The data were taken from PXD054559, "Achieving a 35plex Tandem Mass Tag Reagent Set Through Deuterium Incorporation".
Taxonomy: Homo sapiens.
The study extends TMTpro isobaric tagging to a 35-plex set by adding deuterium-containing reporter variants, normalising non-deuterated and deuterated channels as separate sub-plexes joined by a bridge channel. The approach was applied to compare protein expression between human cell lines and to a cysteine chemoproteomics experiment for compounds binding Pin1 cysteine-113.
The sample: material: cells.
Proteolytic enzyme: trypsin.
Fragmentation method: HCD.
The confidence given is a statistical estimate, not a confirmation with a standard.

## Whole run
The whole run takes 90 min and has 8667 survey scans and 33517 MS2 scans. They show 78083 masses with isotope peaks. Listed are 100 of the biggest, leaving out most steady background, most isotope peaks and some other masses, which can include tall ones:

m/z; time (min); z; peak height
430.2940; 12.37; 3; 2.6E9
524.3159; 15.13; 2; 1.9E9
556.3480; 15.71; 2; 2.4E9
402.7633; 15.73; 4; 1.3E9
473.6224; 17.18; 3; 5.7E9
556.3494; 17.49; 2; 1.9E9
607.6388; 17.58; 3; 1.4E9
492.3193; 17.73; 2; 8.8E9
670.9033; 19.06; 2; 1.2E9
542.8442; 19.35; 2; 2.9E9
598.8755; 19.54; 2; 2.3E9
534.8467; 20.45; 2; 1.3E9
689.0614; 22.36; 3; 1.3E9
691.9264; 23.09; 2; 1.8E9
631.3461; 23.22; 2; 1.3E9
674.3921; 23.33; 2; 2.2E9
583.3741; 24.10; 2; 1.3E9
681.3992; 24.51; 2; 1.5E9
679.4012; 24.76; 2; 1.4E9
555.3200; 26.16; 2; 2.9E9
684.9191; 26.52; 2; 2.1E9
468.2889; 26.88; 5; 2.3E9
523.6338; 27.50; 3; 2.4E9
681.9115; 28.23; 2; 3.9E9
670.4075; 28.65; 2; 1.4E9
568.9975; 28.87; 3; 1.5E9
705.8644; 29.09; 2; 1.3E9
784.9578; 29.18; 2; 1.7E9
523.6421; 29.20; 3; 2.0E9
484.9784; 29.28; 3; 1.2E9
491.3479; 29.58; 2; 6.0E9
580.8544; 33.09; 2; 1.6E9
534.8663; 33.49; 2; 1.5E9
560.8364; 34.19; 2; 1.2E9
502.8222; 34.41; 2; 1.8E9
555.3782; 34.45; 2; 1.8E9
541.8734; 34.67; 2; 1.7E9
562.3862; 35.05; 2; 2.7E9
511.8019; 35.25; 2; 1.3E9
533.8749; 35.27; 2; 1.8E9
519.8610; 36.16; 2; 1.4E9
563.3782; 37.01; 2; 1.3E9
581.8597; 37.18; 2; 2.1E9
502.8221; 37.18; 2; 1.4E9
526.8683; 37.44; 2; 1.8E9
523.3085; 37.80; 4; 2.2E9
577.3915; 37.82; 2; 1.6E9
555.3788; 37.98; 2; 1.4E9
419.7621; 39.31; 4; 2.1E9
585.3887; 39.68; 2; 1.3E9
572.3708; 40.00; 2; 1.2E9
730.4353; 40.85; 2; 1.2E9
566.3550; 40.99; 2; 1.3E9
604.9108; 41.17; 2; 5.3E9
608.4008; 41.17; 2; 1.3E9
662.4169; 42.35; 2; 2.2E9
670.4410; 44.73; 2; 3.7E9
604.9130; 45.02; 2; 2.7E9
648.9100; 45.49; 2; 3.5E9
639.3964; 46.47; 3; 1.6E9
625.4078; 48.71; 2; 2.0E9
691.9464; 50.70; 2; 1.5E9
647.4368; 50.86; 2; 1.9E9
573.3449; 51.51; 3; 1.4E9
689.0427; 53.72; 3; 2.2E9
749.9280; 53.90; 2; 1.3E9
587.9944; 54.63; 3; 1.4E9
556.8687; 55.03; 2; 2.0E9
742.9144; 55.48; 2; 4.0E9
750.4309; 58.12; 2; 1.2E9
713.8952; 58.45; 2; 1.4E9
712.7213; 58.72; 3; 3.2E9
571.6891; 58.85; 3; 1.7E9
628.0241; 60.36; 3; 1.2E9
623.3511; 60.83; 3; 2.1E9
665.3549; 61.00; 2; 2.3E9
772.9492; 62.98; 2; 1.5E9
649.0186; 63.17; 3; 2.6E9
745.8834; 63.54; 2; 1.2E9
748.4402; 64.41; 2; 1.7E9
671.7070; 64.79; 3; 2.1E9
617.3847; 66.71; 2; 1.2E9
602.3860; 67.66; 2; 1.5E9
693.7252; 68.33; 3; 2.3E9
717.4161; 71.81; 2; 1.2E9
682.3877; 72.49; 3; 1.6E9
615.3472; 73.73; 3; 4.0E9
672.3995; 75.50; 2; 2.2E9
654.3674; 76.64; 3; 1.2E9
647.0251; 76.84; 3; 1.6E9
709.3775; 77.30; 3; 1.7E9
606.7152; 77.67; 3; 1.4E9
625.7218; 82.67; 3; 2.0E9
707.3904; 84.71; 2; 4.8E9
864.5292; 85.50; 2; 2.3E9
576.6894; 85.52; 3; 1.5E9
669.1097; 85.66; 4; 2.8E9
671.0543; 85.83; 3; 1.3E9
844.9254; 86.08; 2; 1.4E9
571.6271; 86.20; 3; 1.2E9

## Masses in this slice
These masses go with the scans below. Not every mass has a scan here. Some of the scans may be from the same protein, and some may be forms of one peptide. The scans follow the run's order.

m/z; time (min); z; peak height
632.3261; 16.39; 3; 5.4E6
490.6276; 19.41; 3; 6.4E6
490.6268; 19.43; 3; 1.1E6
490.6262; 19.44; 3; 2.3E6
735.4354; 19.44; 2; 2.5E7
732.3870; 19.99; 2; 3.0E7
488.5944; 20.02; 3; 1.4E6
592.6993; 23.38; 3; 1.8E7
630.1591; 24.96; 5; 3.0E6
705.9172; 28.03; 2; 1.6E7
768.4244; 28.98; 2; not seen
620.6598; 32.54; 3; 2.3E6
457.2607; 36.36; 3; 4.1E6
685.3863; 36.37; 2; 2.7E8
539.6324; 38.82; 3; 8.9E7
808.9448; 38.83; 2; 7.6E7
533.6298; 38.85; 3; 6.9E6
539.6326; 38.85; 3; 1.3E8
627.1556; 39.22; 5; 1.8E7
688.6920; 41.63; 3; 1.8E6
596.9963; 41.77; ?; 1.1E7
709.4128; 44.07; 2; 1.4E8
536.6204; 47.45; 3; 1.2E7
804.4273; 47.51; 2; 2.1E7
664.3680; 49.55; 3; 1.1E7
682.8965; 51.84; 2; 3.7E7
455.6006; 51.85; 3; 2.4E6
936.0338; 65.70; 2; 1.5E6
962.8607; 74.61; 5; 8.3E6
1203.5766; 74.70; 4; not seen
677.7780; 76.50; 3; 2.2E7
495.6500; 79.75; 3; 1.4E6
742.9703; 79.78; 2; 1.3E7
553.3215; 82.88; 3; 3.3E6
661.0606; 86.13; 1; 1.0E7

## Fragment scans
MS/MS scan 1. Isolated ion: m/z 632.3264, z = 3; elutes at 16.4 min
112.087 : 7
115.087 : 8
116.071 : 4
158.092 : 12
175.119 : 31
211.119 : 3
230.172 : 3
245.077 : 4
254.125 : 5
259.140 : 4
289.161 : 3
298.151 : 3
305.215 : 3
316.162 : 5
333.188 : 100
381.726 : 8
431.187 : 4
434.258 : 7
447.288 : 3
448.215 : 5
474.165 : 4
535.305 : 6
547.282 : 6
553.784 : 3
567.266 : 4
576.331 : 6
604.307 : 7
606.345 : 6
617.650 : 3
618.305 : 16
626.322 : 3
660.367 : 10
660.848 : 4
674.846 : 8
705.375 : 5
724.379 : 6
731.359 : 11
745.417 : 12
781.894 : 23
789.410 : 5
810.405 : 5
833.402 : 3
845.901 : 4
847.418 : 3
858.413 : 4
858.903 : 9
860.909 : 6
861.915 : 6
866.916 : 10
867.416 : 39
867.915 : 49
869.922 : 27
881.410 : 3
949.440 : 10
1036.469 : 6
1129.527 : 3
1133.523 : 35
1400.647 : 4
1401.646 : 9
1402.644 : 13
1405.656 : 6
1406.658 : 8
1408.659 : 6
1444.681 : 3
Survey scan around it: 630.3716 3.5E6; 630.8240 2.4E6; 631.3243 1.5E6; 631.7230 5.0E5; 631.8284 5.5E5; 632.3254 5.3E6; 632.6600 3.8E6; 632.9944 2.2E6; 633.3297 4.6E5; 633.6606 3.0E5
Identified fragments:
- y1, 175.119
- y3, 333.188
- y4, 448.215
- y5, 547.282
- y6, 660.367
- y7, 789.410
- y8, 949.440
- y9, 1036.469
- y10, 1133.523
- y10^2, 567.266
- y13^2, 731.359
- b1, 434.258
- b2, 535.305
- b3, 606.345
- b4^2, 381.726
- b7^2, 553.784
- b8^2, 618.305
- b9^2, 674.846
- b10^2, 724.379
- b11^2, 781.894
- b12^2, 810.405
- y1-17, 158.092
- y2-17, 259.140
- y3-17, 316.162
- y4-17, 431.187
- y13-17, 1444.681
- b4-17, 745.417
- precursor-18^3, 626.322
- int PSC[Carbamidomethyl]E, 474.165
- imm. R-17, 112.087
- whole tag, 305.215
Top candidate: [TMTpro]-ETARPSC[Carbamidomethyl]EIVDGTR [99%]
Protein: Golgi-specific brefeldin A-resistance guanine nucleotide exchange factor 1 (GBF1, Q92538)

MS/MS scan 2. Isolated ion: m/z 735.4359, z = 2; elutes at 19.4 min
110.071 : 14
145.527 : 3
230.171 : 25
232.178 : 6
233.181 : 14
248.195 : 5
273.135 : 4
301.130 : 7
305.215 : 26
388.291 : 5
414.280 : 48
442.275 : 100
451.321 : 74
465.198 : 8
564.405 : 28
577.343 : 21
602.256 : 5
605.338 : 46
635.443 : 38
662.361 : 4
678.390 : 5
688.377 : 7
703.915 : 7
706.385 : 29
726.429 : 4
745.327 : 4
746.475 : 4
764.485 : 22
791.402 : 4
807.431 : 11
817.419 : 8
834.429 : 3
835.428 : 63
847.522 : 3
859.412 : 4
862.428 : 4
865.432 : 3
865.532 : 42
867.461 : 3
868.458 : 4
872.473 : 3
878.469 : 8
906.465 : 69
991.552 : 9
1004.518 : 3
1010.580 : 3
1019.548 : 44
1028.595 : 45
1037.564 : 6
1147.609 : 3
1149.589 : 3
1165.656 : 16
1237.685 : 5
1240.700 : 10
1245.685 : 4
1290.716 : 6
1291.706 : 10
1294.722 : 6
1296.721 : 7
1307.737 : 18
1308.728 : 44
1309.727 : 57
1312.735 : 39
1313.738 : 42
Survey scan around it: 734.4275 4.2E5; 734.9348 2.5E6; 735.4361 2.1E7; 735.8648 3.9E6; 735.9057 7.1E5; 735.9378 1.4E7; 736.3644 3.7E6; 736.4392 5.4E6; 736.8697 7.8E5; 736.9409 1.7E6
Identified fragments:
- y1, 451.321
- y2, 564.405
- y3, 635.443
- y4, 764.485
- y5, 865.532
- y6, 1028.595
- b1, 442.275
- b2, 605.338
- b3, 706.385
- b4, 835.428
- b5, 906.465
- b6, 1019.548
- y4-18, 746.475
- y5-18, 847.522
- y6-18, 1010.580
- b3-18, 688.377
- b4-18, 817.419
- a1, 414.280
- a2, 577.343
- a3, 678.390
- a4, 807.431
- a5, 878.469
- a6, 991.552
- precursor-18^2, 726.429
- int YTEA, 465.198
- imm. H, 110.071
- whole tag, 305.215
Top candidate: [TMTpro]-HYTEAIK[TMTpro] [99%]
Protein: Stress-induced-phosphoprotein 1 (STIP1, P31948)

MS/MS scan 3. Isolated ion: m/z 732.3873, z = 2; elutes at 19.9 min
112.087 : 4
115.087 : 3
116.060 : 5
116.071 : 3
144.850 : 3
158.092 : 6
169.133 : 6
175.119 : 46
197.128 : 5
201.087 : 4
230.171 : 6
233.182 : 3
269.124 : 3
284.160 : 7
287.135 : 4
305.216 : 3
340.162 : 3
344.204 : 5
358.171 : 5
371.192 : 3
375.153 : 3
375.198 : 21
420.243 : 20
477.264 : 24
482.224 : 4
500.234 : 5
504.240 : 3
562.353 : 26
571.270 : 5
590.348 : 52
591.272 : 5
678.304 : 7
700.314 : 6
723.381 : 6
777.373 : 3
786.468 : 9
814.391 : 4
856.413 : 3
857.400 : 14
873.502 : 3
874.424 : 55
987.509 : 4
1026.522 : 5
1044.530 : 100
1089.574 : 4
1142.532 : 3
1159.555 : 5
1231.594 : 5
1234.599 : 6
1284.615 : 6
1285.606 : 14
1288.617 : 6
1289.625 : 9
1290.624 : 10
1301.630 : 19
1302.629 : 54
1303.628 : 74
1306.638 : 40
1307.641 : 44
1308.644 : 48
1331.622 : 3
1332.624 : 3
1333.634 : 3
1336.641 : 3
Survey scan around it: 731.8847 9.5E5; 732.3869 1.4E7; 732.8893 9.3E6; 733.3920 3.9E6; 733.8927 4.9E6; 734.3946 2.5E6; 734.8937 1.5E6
Identified fragments:
- y1, 175.119
- y3, 375.198
- y4, 504.240
- y5, 591.272
- y6, 678.304
- y7, 777.373
- y8, 874.424
- y9, 987.509
- y10, 1044.530
- b1, 420.243
- b2, 477.264
- b3, 590.348
- b5, 786.468
- b6, 873.502
- b8, 1089.574
- y1-17, 158.092
- y2-17, 287.135
- y3-17, 358.171
- y8-18, 856.413
- y8-17, 857.400
- y10-18, 1026.522
- a3, 562.353
- precursor-18^2, 723.381
- int PV-28, 169.133
- int PV, 197.128
- int EA, 201.087
- int PVS, 284.160
- int PVSS, 371.192
- int SSEA, 375.153
- int PVSSE, 500.234
- int PVSSEA, 571.270
- imm. R-17, 112.087
- whole tag, 305.216
Top candidate: [TMTpro]-DGIPVSSEAER [99%]
Protein: Endoplasmic reticulum-Golgi intermediate compartment protein 3 (ERGIC3, Q9Y282)

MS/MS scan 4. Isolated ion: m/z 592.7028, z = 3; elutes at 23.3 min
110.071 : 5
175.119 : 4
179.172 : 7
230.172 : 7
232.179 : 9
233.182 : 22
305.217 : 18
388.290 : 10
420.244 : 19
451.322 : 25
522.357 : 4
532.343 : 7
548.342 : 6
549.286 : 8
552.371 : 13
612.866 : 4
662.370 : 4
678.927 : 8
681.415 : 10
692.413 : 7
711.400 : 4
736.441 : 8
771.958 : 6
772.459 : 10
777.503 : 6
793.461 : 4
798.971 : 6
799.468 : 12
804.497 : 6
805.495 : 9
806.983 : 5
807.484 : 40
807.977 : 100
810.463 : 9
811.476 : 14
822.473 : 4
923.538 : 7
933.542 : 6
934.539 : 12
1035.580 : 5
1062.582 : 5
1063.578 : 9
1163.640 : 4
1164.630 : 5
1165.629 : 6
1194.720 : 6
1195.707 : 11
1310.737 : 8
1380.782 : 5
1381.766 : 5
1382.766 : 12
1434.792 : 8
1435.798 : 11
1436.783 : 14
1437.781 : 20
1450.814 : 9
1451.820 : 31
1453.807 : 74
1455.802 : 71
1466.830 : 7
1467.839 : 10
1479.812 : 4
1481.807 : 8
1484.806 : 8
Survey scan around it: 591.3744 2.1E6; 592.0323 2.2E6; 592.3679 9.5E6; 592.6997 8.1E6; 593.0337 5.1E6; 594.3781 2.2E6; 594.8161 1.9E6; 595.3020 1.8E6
Identified fragments:
- y1, 451.322
- y2, 552.371
- y3, 681.415
- y4, 810.463
- y5, 923.538
- b1, 420.244
- whole tag, 305.217
Top candidate: [TMTpro]-DK[TMTpro]LEETK[TMTpro] as its M+1 isotope [85%]; anything else [15%]

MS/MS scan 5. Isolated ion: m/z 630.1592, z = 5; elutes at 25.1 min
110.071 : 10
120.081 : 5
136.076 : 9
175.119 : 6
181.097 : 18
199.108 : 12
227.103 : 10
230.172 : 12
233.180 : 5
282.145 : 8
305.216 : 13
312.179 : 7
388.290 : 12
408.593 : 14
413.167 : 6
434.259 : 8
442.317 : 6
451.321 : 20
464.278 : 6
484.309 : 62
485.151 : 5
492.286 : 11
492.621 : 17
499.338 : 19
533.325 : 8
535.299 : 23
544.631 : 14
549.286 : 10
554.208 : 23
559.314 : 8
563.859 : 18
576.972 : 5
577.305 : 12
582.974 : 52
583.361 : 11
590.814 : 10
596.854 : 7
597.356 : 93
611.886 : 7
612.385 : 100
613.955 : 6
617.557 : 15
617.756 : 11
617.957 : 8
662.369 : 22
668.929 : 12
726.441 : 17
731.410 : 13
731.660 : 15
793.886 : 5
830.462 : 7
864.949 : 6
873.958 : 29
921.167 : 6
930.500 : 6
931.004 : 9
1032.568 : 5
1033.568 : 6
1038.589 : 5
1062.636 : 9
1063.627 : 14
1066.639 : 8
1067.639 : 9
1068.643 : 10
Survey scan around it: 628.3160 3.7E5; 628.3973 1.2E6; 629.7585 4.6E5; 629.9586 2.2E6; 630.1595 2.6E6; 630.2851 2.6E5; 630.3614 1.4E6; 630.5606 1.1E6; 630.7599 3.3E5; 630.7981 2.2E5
Identified fragments:
- y1, 451.321
- y2^2, 442.317
- y3^2, 499.338
- y4^2, 563.859
- y5^2, 612.385
- y5^3, 408.593
- y6^2, 668.929
- y7^2, 726.441
- b1, 434.259
- b3^2, 484.309
- b5^2, 597.356
- int PE-28, 199.108
- int PE, 227.103
- whole tag, 305.216
Top candidate: [TMTpro]-ETK[TMTpro]PEPM[Oxidation]EEDLPENK[TMTpro]K[TMTpro] [90%]
Protein: Stress-induced-phosphoprotein 1 (STIP1, P31948)

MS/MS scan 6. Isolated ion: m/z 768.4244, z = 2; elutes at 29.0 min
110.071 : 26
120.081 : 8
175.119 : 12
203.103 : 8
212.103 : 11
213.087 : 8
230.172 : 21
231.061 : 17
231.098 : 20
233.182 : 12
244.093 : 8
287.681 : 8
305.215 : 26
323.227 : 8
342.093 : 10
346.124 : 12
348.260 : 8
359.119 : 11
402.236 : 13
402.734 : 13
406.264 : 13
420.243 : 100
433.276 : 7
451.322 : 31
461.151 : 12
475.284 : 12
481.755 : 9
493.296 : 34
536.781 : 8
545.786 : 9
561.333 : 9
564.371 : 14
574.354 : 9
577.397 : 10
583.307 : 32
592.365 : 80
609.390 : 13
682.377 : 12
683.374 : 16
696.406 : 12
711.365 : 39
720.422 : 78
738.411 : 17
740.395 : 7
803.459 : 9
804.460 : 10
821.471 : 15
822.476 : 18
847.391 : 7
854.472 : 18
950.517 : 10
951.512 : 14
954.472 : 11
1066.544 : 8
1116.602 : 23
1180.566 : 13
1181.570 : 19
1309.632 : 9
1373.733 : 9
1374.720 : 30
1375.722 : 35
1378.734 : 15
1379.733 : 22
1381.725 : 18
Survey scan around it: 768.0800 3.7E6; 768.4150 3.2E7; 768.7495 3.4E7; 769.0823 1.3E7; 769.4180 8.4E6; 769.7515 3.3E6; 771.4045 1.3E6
Identified fragments:
- y1, 451.322
- y3, 696.406
- y5, 854.472
- y7, 1116.602
- b1, 420.243
- b2, 583.307
- b3, 682.377
- whole tag, 305.215
Top candidate: [TMTpro]-N[Deamidated]YVGTNMK[TMTpro] [99%]
Protein: Golgi-specific brefeldin A-resistance guanine nucleotide exchange factor 1 (GBF1, Q92538)

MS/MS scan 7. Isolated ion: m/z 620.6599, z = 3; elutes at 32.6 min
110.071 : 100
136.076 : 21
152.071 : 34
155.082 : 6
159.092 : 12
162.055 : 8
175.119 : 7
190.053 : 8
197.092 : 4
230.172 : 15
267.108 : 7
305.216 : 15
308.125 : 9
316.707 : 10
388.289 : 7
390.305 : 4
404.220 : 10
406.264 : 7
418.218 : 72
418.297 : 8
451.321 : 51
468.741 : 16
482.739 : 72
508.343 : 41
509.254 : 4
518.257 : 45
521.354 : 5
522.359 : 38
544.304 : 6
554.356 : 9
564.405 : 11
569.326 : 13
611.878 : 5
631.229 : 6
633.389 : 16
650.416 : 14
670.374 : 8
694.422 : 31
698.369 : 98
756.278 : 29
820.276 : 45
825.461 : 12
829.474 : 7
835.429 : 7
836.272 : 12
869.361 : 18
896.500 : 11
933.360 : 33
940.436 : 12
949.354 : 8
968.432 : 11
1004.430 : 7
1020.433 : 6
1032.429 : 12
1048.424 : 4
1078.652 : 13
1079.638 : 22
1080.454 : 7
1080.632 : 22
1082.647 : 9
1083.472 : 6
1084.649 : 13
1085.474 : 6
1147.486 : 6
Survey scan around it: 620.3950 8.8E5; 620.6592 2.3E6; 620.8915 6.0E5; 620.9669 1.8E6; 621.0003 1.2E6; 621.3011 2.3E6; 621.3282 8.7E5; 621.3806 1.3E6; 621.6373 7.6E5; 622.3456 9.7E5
Identified fragments:
- y1, 451.321
- y2, 508.343
- y3, 694.422
- y4, 825.461
- y5, 896.500
- b1, 406.264
- b2, 569.326
- b3, 698.369
- b4, 835.429
- b4^2, 418.218
- b5^2, 482.739
- b6^2, 518.257
- b6-18^2, 509.254
- a3, 670.374
- int EH, 267.108
- imm. H, 110.071
- imm. Y, 136.076
- imm. W, 159.092
- whole tag, 305.216
Top candidate: [TMTpro]-TYEHEAMWGK[TMTpro] [99%]
Protein: Serine-protein kinase ATM (ATM, Q13315)

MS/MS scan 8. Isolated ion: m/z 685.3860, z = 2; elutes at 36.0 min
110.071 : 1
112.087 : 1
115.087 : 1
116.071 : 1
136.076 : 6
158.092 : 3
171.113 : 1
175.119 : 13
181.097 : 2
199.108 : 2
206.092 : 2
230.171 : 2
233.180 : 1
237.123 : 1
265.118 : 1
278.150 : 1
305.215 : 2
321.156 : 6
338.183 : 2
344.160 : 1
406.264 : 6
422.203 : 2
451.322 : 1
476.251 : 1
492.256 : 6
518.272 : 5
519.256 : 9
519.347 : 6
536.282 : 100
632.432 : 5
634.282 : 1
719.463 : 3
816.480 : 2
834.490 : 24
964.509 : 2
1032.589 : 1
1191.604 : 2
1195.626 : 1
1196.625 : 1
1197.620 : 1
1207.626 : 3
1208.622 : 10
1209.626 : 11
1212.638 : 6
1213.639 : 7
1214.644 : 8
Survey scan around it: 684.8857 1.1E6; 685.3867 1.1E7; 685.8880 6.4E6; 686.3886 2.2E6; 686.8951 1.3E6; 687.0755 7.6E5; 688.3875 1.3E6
Identified fragments:
- y1, 175.119
- y2, 338.183
- y4, 536.282
- y8, 964.509
- b1, 406.264
- b2, 519.347
- b3, 632.432
- b4, 719.463
- b5, 834.490
- b7, 1032.589
- y1-17, 158.092
- y2-17, 321.156
- y3-17, 422.203
- y4-18, 518.272
- y4-17, 519.256
- y5-17, 634.282
- b5-18, 816.480
- int PT-28, 171.113
- int PT-18, 181.097
- int PT, 199.108
- int TY-28, 237.123
- int TY, 265.118
- imm. R-17, 112.087
- imm. Y, 136.076
- whole tag, 305.215
Top candidate: [TMTpro]-TLLSDPTYR [99%]
Protein: Stress-induced-phosphoprotein 1 (STIP1, P31948)

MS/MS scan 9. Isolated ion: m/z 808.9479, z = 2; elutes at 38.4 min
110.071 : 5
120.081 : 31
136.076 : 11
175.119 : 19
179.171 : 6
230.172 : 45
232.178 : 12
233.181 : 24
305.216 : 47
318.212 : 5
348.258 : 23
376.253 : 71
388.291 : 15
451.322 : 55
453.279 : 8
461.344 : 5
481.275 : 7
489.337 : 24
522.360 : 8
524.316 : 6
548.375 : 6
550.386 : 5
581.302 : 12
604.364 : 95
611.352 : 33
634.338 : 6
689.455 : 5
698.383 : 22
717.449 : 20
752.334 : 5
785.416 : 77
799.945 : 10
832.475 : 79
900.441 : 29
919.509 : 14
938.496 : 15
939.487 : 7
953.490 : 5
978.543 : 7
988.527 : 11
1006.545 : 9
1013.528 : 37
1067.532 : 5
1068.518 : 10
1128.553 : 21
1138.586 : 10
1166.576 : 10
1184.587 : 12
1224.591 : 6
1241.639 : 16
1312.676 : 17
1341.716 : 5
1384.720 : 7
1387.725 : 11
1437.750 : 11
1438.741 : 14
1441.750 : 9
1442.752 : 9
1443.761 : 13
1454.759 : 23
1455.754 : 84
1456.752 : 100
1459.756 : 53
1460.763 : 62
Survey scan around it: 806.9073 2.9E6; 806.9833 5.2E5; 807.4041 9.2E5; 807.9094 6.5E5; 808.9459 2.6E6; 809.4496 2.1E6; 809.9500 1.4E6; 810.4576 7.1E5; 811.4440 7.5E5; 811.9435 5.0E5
Identified fragments:
- y1, 451.322
- y2, 611.352
- y3, 698.383
- y4, 785.416
- y5, 900.441
- y6, 1013.528
- y7, 1128.553
- y8, 1241.639
- b1, 376.253
- b2, 489.337
- b3, 604.364
- b4, 717.449
- b5, 832.475
- b6, 919.509
- b7, 1006.545
- b8, 1166.576
- b7-18, 988.527
- a1, 348.258
- a2, 461.344
- a4, 689.455
- a7, 978.543
- precursor-18^2, 799.945
- whole tag, 305.216
Top candidate: [TMTpro]-ALDLDSSC[Carbamidomethyl]K[TMTpro] [99%]
Protein: Stress-induced-phosphoprotein 1 (STIP1, P31948)

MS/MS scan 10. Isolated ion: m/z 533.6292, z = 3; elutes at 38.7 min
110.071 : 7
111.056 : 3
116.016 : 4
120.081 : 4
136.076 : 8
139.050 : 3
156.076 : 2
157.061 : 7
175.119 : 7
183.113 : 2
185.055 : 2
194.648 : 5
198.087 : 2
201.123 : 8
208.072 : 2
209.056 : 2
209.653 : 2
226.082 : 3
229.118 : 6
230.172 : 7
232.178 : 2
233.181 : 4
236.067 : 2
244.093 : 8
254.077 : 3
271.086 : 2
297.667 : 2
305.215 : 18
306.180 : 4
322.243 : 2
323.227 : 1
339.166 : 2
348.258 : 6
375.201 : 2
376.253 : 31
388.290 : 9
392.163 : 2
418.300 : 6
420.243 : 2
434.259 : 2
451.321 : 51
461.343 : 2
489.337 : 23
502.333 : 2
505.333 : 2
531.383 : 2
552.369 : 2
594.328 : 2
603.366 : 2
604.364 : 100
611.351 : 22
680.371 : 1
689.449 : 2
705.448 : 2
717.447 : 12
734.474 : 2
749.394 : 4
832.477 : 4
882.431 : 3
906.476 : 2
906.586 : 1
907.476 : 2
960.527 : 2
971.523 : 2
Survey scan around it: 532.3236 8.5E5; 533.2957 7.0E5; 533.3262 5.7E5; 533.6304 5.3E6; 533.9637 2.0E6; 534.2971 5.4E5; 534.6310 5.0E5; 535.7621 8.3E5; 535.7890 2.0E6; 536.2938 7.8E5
Against scan 9, the neutral mass is about 18.02 Da lighter. Shared peaks include that scan's b1, b2, b3, b4, b5, y1 and y2. Shifted by that mass: that scan's y3 to 680.371, y5 to 882.431.
Identified fragments:
- y1, 451.321
- y2, 611.351
- y2^2, 306.180
- y3, 680.371
- y5, 882.431
- b1, 376.253
- b2, 489.337
- b3, 604.364
- b4, 717.447
- b5, 832.477
- y2-17, 594.328
- y2-17^2, 297.667
- y4-18, 749.394
- y4-18^2, 375.201
- a1, 348.258
- a2, 461.343
- a4, 689.449
- int SS[Dehydrated]-18, 139.050
- int SS[Dehydrated], 157.061
- int LD-28, 201.123
- int LD, 229.118
- whole tag, 305.215
Top candidate: [TMTpro]-ALDLDSS[Dehydrated]C[Carbamidomethyl]K[TMTpro] [70%]; [TMTpro]-ALDLDS[Dehydrated]SC[Carbamidomethyl]K[TMTpro] [20%]
The doubt is over which residue is modified.
Protein: Stress-induced-phosphoprotein 1 (STIP1, P31948)

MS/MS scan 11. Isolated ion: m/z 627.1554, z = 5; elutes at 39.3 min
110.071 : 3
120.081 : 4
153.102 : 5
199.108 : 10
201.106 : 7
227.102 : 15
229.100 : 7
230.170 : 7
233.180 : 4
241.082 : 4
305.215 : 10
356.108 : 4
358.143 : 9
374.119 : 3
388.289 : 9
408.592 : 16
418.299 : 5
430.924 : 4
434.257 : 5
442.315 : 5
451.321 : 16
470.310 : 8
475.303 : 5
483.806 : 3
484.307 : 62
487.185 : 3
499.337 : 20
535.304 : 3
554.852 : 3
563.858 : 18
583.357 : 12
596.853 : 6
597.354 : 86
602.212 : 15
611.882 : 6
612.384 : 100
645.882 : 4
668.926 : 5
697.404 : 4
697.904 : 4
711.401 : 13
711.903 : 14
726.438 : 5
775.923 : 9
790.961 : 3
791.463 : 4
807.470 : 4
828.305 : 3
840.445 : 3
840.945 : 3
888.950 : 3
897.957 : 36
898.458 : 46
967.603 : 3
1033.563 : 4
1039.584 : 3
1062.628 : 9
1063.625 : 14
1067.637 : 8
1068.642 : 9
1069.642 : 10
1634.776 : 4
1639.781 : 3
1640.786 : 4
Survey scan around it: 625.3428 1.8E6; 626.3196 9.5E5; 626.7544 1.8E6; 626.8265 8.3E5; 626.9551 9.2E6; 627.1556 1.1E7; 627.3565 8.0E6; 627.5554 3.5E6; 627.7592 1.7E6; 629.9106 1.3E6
Identified fragments:
- y1, 451.321
- y2^2, 442.315
- y3^2, 499.337
- y4^2, 563.858
- y5^2, 612.384
- y5^3, 408.592
- y6^2, 668.926
- y7^2, 726.438
- y8^2, 790.961
- b1, 434.257
- b2, 535.304
- b3, 967.603
- b3^2, 484.307
- b5^2, 597.354
- b6^2, 645.882
- b7^2, 711.401
- b8^2, 775.923
- b9^2, 840.445
- b10^2, 897.957
- y4-18^2, 554.852
- b3-18^2, 475.303
- b10-18^2, 888.950
- int PE-28, 199.108
- int PM-28, 201.106
- int PE, 227.102
- int PM, 229.100
- int EED-18, 356.108
- int EPM, 358.143
- int EED, 374.119
- int EPME, 487.185
- int PMEED, 602.212
- whole tag, 305.215
- b7^2 iso1, 711.903
- y8^2 iso1, 791.463
- b9^2 iso1, 840.945
- b10^2 iso1, 898.458
Top candidate: [TMTpro]-ETK[TMTpro]PEPMEEDLPENK[TMTpro]K[TMTpro] as its M+1 isotope [99%]
Protein: Stress-induced-phosphoprotein 1 (STIP1, P31948)

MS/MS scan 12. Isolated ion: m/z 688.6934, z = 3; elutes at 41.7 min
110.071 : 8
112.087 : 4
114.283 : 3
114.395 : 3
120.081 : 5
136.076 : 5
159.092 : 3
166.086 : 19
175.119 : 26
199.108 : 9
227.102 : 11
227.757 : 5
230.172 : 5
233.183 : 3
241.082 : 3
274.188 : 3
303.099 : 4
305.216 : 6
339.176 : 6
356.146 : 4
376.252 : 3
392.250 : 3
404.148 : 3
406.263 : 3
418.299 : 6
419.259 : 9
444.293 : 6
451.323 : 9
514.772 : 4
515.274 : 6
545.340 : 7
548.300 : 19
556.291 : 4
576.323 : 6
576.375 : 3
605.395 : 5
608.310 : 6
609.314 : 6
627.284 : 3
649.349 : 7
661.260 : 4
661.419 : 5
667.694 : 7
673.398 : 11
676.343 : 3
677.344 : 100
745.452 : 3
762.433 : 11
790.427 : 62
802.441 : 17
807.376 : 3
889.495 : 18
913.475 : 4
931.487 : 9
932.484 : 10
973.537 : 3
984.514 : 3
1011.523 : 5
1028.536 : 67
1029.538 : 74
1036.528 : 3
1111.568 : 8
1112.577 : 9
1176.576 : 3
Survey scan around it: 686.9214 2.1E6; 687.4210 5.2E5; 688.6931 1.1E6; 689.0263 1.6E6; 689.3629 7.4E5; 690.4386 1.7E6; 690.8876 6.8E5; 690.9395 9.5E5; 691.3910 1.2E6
Identified fragments:
- y1, 175.119
- y2, 274.188
- y4, 444.293
- y5, 545.340
- y6, 673.398
- y7, 802.441
- y8, 931.487
- y9, 1028.536
- y9^2, 514.772
- b1, 419.259
- b2, 548.300
- b3, 677.344
- b4, 790.427
- b5, 889.495
- b6, 1036.528
- y8-18, 913.475
- y10-64, 1111.568
- a3, 649.349
- a4, 762.433
- int PE-28, 199.108
- int PE, 227.102
- int PEE, 356.146
- imm. R-17, 112.087
- whole tag, 305.216
- y8 iso1, 932.484
- y9 iso1, 1029.538
- y10-64 iso1, 1112.577
Top candidate: [TMTpro]-NEEIVM[Oxidation]PEEQTGLVR [99%]
Protein: Golgi-specific brefeldin A-resistance guanine nucleotide exchange factor 1 (GBF1, Q92538)

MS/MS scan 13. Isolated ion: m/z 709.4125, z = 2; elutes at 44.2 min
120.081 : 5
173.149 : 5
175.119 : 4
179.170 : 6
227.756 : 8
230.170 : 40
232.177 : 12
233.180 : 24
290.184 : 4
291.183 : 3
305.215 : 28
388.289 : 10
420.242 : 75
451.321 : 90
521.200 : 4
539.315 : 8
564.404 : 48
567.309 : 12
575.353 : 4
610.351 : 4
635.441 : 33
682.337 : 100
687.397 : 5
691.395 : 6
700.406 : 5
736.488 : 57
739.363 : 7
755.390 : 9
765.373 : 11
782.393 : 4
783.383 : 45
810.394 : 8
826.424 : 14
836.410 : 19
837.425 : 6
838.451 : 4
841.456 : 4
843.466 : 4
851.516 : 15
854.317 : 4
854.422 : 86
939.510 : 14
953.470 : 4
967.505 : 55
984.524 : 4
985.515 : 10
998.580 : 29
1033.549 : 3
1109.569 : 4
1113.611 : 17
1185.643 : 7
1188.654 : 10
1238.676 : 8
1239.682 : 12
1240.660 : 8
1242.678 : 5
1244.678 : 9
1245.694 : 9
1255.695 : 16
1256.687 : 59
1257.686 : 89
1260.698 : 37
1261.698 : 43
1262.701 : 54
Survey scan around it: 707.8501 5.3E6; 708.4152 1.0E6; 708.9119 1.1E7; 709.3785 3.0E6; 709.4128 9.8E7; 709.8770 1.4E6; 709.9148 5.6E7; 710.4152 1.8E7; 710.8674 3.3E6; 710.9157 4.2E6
Identified fragments:
- y1, 451.321
- y2, 564.404
- y3, 635.441
- y4, 736.488
- y5, 851.516
- y6, 998.580
- b1, 420.242
- b2, 567.309
- b3, 682.337
- b4, 783.383
- b5, 854.422
- b6, 967.505
- b4-18, 765.373
- b5-18, 836.410
- a2, 539.315
- a4, 755.390
- a5, 826.424
- a6, 939.510
- precursor-18^2, 700.406
- imm. F, 120.081
- whole tag, 305.215
Top candidate: [TMTpro]-DFDTALK[TMTpro] [99%]
Protein: Stress-induced-phosphoprotein 1 (STIP1, P31948)

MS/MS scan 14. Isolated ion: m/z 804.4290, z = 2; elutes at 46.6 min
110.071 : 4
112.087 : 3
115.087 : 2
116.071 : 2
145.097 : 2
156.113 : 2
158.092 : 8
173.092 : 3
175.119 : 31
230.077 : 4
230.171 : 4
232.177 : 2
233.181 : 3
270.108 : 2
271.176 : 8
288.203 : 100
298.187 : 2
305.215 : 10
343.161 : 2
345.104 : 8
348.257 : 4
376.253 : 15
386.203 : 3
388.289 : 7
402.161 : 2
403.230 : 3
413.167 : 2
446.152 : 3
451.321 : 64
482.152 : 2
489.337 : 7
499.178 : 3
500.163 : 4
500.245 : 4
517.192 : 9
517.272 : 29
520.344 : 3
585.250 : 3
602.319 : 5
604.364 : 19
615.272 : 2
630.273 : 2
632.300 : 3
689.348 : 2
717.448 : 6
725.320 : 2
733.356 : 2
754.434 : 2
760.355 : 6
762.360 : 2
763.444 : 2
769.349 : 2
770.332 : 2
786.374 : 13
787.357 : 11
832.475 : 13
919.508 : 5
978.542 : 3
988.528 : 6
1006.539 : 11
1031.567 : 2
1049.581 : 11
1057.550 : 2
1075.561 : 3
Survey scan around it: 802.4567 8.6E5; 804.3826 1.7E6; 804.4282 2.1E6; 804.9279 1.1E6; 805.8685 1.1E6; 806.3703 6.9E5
Relative to scan 9, the neutral mass is about 9.04 Da lighter. The peaks in common include that scan's b1, b2, b3, b4, b5, b6, b7 and y1. Shifted by that mass: scan 9's y2 to 602.319, y3 to 689.348.
Identified fragments:
- y1, 451.321
- y2, 602.319
- y3, 689.348
- b1, 376.253
- b2, 489.337
- b3, 604.364
- b4, 717.448
- b5, 832.475
- b6, 919.508
- b7, 1006.539
- b7-18, 988.528
- a1, 348.257
- a7, 978.542
- whole tag, 305.215
Top candidate: [TMTpro]-ALDLDSSC[Trioxidation]K[TMTpro] [90%]
Protein: Stress-induced-phosphoprotein 1 (STIP1, P31948)

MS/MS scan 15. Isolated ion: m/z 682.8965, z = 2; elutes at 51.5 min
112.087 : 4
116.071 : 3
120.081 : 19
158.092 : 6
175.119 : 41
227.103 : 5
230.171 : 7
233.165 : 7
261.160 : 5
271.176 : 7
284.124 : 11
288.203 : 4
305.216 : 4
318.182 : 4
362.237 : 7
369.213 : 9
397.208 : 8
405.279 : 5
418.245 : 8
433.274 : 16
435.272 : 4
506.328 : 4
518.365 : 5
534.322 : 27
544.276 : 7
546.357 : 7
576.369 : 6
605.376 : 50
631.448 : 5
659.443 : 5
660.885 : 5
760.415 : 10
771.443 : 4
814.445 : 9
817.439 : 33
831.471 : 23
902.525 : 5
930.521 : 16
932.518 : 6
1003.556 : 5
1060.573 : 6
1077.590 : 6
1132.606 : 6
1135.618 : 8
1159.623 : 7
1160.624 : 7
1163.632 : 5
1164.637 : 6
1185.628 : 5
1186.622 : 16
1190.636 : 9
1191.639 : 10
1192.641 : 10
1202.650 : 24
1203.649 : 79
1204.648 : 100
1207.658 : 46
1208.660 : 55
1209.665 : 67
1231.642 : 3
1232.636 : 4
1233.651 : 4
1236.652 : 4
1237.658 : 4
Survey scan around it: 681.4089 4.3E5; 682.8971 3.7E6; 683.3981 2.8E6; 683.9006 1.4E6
Identified fragments:
- y1, 175.119
- y2, 288.203
- y3, 435.272
- y5, 605.376
- y7, 831.471
- y8, 932.518
- y9, 1003.556
- b1, 362.237
- b2, 433.274
- b3, 534.322
- b5, 760.415
- b6, 817.439
- b7, 930.521
- b8, 1077.590
- y1-17, 158.092
- y2-17, 271.176
- y3-17, 418.245
- y7-17, 814.445
- a2, 405.279
- a3, 506.328
- a7, 902.525
- int PEG, 284.124
- int GIF, 318.182
- int PEGI, 397.208
- int PEGIF, 544.276
- imm. R-17, 112.087
- imm. F, 120.081
- whole tag, 305.216
Top candidate: [TMTpro]-GATPEGIFLR [99%]
Protein: Golgi-specific brefeldin A-resistance guanine nucleotide exchange factor 1 (GBF1, Q92538)

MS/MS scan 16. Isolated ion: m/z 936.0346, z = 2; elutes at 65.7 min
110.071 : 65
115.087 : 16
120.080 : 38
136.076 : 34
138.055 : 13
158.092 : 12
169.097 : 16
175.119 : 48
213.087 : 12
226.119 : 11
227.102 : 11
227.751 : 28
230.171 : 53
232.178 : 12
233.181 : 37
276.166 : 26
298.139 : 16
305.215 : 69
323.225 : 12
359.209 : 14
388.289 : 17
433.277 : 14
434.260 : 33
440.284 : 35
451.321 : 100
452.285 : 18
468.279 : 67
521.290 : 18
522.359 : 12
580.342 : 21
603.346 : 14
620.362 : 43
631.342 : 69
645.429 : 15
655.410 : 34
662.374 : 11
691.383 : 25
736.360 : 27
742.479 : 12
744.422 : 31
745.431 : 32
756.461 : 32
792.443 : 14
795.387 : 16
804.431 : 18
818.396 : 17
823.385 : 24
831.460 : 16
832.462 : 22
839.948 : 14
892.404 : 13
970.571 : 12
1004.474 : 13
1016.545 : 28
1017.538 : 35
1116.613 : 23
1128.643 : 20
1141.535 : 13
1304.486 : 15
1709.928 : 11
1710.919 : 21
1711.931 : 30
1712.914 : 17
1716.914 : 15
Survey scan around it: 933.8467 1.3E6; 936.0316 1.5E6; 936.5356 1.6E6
Identified fragments:
- y1, 451.321
- y3, 655.410
- y4, 756.461
- b1, 468.279
- b2, 631.342
- b3, 744.422
- b4, 831.460
- b6, 1016.545
- a1, 440.284
- a2, 603.346
- imm. F, 120.080
- imm. Y, 136.076
- whole tag, 305.215
Top candidate: [TMTpro]-YYISANVTGFK[TMTpro] [99%]
Protein: Ceramide glucosyltransferase (UGCG, Q16739)

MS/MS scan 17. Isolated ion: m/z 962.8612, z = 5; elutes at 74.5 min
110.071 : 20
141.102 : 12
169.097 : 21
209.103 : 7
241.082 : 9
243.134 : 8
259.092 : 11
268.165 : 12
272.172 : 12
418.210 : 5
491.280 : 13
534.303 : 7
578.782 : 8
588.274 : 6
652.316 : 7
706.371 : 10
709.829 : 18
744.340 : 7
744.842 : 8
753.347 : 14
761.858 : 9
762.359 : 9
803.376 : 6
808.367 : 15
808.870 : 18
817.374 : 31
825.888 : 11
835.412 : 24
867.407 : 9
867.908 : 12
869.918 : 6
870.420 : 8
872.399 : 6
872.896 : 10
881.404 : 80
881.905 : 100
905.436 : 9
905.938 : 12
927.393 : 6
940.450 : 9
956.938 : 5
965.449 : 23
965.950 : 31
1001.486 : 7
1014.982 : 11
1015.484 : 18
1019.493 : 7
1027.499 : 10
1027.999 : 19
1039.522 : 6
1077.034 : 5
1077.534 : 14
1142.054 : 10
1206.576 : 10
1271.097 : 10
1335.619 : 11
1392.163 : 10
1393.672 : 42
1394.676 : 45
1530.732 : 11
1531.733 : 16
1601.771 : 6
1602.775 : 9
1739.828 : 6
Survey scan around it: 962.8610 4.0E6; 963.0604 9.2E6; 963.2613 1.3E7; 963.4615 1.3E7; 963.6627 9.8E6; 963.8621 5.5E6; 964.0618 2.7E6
Identified fragments:
- y2, 272.172
- y4, 534.303
- y7, 940.450
- y8, 1039.522
- y11, 1393.672
- y12, 1530.732
- y13, 1601.771
- y14^2, 869.918
- y15^2, 905.436
- y17^2, 1027.499
- y18^2, 1077.034
- b2, 491.280
- b4, 706.371
- b5, 835.412
- b7, 1019.493
- b8^2, 578.782
- b9^2, 652.316
- b10^2, 709.829
- b11^2, 753.347
- b12^2, 817.374
- b13^2, 881.404
- b15^2, 965.449
- b16^2, 1014.982
- b7-18, 1001.486
- b11-18^2, 744.340
- b12-18^2, 808.367
- b13-18^2, 872.399
- b13-17^2, 872.896
- b15-17^2, 956.938
- int PA-28, 141.102
- int PA, 169.097
- int AH, 209.103
- int EE-18, 241.082
- int LE, 243.134
- int EE, 259.092
- int PAV, 268.165
- imm. H, 110.071
- b11-18^2 iso1, 744.842
- b12-18^2 iso1, 808.870
- y14^2 iso1, 870.420
- b13^2 iso1, 881.905
- y15^2 iso1, 905.938
- b15^2 iso1, 965.950
- b16^2 iso1, 1015.484
- y17^2 iso1, 1027.999
- y11 iso1, 1394.676
- y12 iso1, 1531.733
- y13 iso1, 1602.775
Top candidate: [TMTpro]-ADSQEPSHFDSQQPAVLEEEEVMIAHAHPQEVYNEYVPR [99%]
Protein: Zinc transporter ZIP6 (SLC39A6, Q13433)

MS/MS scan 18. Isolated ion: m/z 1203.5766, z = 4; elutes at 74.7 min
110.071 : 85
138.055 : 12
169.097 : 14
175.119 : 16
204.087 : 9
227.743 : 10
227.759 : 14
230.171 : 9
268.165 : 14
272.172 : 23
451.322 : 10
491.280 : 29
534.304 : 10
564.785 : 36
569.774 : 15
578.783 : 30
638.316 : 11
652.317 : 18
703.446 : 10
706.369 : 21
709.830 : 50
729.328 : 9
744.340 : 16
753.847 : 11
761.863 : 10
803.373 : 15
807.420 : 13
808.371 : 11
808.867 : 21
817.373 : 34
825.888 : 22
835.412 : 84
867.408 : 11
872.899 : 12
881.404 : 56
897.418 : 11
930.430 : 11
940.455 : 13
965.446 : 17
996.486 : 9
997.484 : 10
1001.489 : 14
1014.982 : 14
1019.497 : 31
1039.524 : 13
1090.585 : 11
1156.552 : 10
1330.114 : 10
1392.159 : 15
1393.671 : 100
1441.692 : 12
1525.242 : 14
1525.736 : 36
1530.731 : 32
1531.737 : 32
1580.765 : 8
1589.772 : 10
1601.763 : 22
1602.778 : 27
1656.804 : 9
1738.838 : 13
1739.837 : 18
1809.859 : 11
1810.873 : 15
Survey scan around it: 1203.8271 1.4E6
Identified fragments:
- y1, 175.119
- y2, 272.172
- y4, 534.304
- y7, 940.455
- y8, 1039.524
- y11, 1393.671
- y12, 1530.731
- y13, 1601.763
- y14, 1738.838
- y15, 1809.859
- y26^2, 1525.242
- b2, 491.280
- b4, 706.369
- b5, 835.412
- b7, 1019.497
- b8, 1156.552
- b8^2, 578.783
- b9^2, 652.317
- b10^2, 709.830
- b12^2, 817.373
- b13^2, 881.404
- b15^2, 965.446
- b16^2, 1014.982
- y27-17^2, 1580.765
- b7-18, 1001.489
- b8-18^2, 569.774
- b11-18^2, 744.340
- b12-18^2, 808.371
- b12-17^2, 808.867
- b13-17^2, 872.899
- a5, 807.420
- int PA, 169.097
- int PAV, 268.165
- imm. H, 110.071
- y26^2 iso1, 1525.736
- y12 iso1, 1531.737
- y13 iso1, 1602.778
- y14 iso1, 1739.837
- y15 iso1, 1810.873
Top candidate: [TMTpro]-ADSQEPSHFDSQQPAVLEEEEVMIAHAHPQEVYNEYVPR as its M+1 isotope [85%]; anything else [15%]
Protein: Zinc transporter ZIP6 (SLC39A6, Q13433)

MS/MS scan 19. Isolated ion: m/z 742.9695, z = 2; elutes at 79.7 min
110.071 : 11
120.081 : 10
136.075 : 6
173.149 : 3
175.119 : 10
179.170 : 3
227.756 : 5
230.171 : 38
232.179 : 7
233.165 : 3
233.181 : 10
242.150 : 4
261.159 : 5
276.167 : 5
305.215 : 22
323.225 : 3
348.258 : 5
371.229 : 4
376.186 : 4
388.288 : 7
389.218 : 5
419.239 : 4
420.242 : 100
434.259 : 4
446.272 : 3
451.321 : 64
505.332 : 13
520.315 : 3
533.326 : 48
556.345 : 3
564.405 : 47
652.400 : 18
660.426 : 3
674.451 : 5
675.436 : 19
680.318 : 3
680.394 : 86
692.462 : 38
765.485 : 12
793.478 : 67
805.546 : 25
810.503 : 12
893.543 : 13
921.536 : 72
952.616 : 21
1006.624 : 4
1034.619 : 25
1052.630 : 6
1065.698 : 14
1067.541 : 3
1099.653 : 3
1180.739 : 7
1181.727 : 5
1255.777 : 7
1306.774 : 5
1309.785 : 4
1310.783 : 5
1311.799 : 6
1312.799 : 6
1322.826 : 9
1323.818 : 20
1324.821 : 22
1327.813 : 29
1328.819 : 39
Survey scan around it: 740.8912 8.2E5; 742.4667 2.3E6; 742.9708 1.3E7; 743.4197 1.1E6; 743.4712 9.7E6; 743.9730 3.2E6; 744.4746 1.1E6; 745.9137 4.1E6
Identified fragments:
- y1, 451.321
- y2, 564.405
- y3, 692.462
- y4, 805.546
- y5, 952.616
- y6, 1065.698
- b1, 420.242
- b2, 533.326
- b3, 680.394
- b4, 793.478
- b5, 921.536
- b6, 1034.619
- y3-18, 674.451
- y3-17, 675.436
- a2, 505.332
- a3, 652.400
- a4, 765.485
- a5, 893.543
- a6, 1006.624
- int IF-28, 233.165
- int LQ, 242.150
- int IF, 261.159
- int FLQ, 389.218
- imm. F, 120.081
- whole tag, 305.215
Top candidate: [TMTpro]-DIFLQLK[TMTpro] [99%]
Protein: Kinetochore-associated protein 1 (KNTC1, P50748)

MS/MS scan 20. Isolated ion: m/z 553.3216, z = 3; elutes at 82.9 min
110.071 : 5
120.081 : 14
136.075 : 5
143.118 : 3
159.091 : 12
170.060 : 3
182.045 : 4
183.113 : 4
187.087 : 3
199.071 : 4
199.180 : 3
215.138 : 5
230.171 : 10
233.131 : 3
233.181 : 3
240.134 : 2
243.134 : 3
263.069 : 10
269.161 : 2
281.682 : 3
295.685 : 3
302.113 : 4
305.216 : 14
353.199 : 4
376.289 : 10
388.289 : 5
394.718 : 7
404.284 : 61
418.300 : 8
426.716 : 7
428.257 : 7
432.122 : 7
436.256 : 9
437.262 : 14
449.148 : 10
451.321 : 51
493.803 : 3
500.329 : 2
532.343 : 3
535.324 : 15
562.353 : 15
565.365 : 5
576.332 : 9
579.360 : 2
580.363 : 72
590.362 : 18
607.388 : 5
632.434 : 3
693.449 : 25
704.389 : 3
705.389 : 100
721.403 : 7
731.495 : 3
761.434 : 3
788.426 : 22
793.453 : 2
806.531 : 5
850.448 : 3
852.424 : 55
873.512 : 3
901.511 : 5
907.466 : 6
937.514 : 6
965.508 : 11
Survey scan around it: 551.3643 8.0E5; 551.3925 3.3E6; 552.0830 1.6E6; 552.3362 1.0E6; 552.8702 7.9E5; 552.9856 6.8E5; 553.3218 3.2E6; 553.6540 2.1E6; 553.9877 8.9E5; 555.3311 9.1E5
Identified fragments:
- y1, 451.321
- y2, 580.363
- y3, 693.449
- y4, 806.531
- b1, 404.284
- b2, 590.362
- b3, 705.389
- b4, 852.424
- b5, 965.508
- y2-18, 562.353
- y2-18^2, 281.682
- b4-64, 788.426
- b5-64, 901.511
- a1, 376.289
- a5, 937.514
- int LE-28, 215.138
- int LE, 243.134
- int DM[Oxidation], 263.069
- int WD, 302.113
- int WDM[Oxidation], 449.148
- imm. W, 159.091
- whole tag, 305.216
Top candidate: [TMTpro]-VWDM[Oxidation]LLEK[TMTpro] [99%]
Protein: Kinetochore-associated protein 1 (KNTC1, P50748)

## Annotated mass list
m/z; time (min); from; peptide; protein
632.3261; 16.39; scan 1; [TMTpro]-ETARPSC[Carbamidomethyl]EIVDGTR; GBF1
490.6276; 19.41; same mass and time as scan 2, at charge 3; [TMTpro]-HYTEAIK[TMTpro]; STIP1
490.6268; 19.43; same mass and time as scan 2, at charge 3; [TMTpro]-HYTEAIK[TMTpro]; STIP1
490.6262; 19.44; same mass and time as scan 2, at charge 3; [TMTpro]-HYTEAIK[TMTpro]; STIP1
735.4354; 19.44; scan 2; [TMTpro]-HYTEAIK[TMTpro]; STIP1
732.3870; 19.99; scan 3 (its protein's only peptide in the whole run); [TMTpro]-DGIPVSSEAER; ERGIC3 (rests on one peptide)
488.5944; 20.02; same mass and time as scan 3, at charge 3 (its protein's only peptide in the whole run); [TMTpro]-DGIPVSSEAER; ERGIC3 (rests on one peptide)
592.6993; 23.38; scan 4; [TMTpro]-DK[TMTpro]LEETK[TMTpro] as its M+1 isotope; -
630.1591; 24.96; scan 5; [TMTpro]-ETK[TMTpro]PEPM[Oxidation]EEDLPENK[TMTpro]K[TMTpro]; STIP1
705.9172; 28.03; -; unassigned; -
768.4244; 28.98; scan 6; [TMTpro]-N[Deamidated]YVGTNMK[TMTpro]; GBF1
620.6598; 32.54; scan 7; [TMTpro]-TYEHEAMWGK[TMTpro]; ATM
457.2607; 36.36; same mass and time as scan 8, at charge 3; [TMTpro]-TLLSDPTYR; STIP1
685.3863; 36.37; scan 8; [TMTpro]-TLLSDPTYR; STIP1
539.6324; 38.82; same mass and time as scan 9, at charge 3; [TMTpro]-ALDLDSSC[Carbamidomethyl]K[TMTpro]; STIP1
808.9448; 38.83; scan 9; [TMTpro]-ALDLDSSC[Carbamidomethyl]K[TMTpro]; STIP1
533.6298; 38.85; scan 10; [TMTpro]-ALDLDSS[Dehydrated]C[Carbamidomethyl]K[TMTpro] (site uncertain); STIP1
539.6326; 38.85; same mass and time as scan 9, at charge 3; [TMTpro]-ALDLDSSC[Carbamidomethyl]K[TMTpro]; STIP1
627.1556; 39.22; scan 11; [TMTpro]-ETK[TMTpro]PEPMEEDLPENK[TMTpro]K[TMTpro] as its M+1 isotope; STIP1
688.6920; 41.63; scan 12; [TMTpro]-NEEIVM[Oxidation]PEEQTGLVR; GBF1
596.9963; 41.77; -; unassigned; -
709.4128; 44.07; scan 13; [TMTpro]-DFDTALK[TMTpro]; STIP1
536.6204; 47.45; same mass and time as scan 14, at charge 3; [TMTpro]-ALDLDSSC[Trioxidation]K[TMTpro]; STIP1
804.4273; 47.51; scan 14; [TMTpro]-ALDLDSSC[Trioxidation]K[TMTpro]; STIP1
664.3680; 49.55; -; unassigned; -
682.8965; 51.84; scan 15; [TMTpro]-GATPEGIFLR; GBF1
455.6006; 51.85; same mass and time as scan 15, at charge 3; [TMTpro]-GATPEGIFLR; GBF1
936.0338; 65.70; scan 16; [TMTpro]-YYISANVTGFK[TMTpro]; UGCG
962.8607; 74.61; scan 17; [TMTpro]-ADSQEPSHFDSQQPAVLEEEEVMIAHAHPQEVYNEYVPR; SLC39A6
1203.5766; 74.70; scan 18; [TMTpro]-ADSQEPSHFDSQQPAVLEEEEVMIAHAHPQEVYNEYVPR as its M+1 isotope; SLC39A6
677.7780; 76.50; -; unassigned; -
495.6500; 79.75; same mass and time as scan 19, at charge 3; [TMTpro]-DIFLQLK[TMTpro]; KNTC1
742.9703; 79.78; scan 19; [TMTpro]-DIFLQLK[TMTpro]; KNTC1
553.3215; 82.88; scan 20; [TMTpro]-VWDM[Oxidation]LLEK[TMTpro]; KNTC1
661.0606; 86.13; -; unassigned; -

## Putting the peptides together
- Scans 1, 6, 12 and 15: 4 peptides of Golgi-specific brefeldin A-resistance guanine nucleotide exchange factor 1 (GBF1, Q92538). These scans cover residues 205-212, 608-621, 882-896 and 908-917 of its 1860 residues.
- Scans 2, 5, 8, 9, 10, 11, 13 and 14: 5 peptides of Stress-induced-phosphoprotein 1 (STIP1, P31948). These scans cover residues 145-153, 208-223, 240-246, 382-388 and 454-462 of its 543 residues.
- Scans 19 and 20: 2 peptides of Kinetochore-associated protein 1 (KNTC1, P50748). These scans cover residues 551-557 and 1815-1822 of its 2209 residues.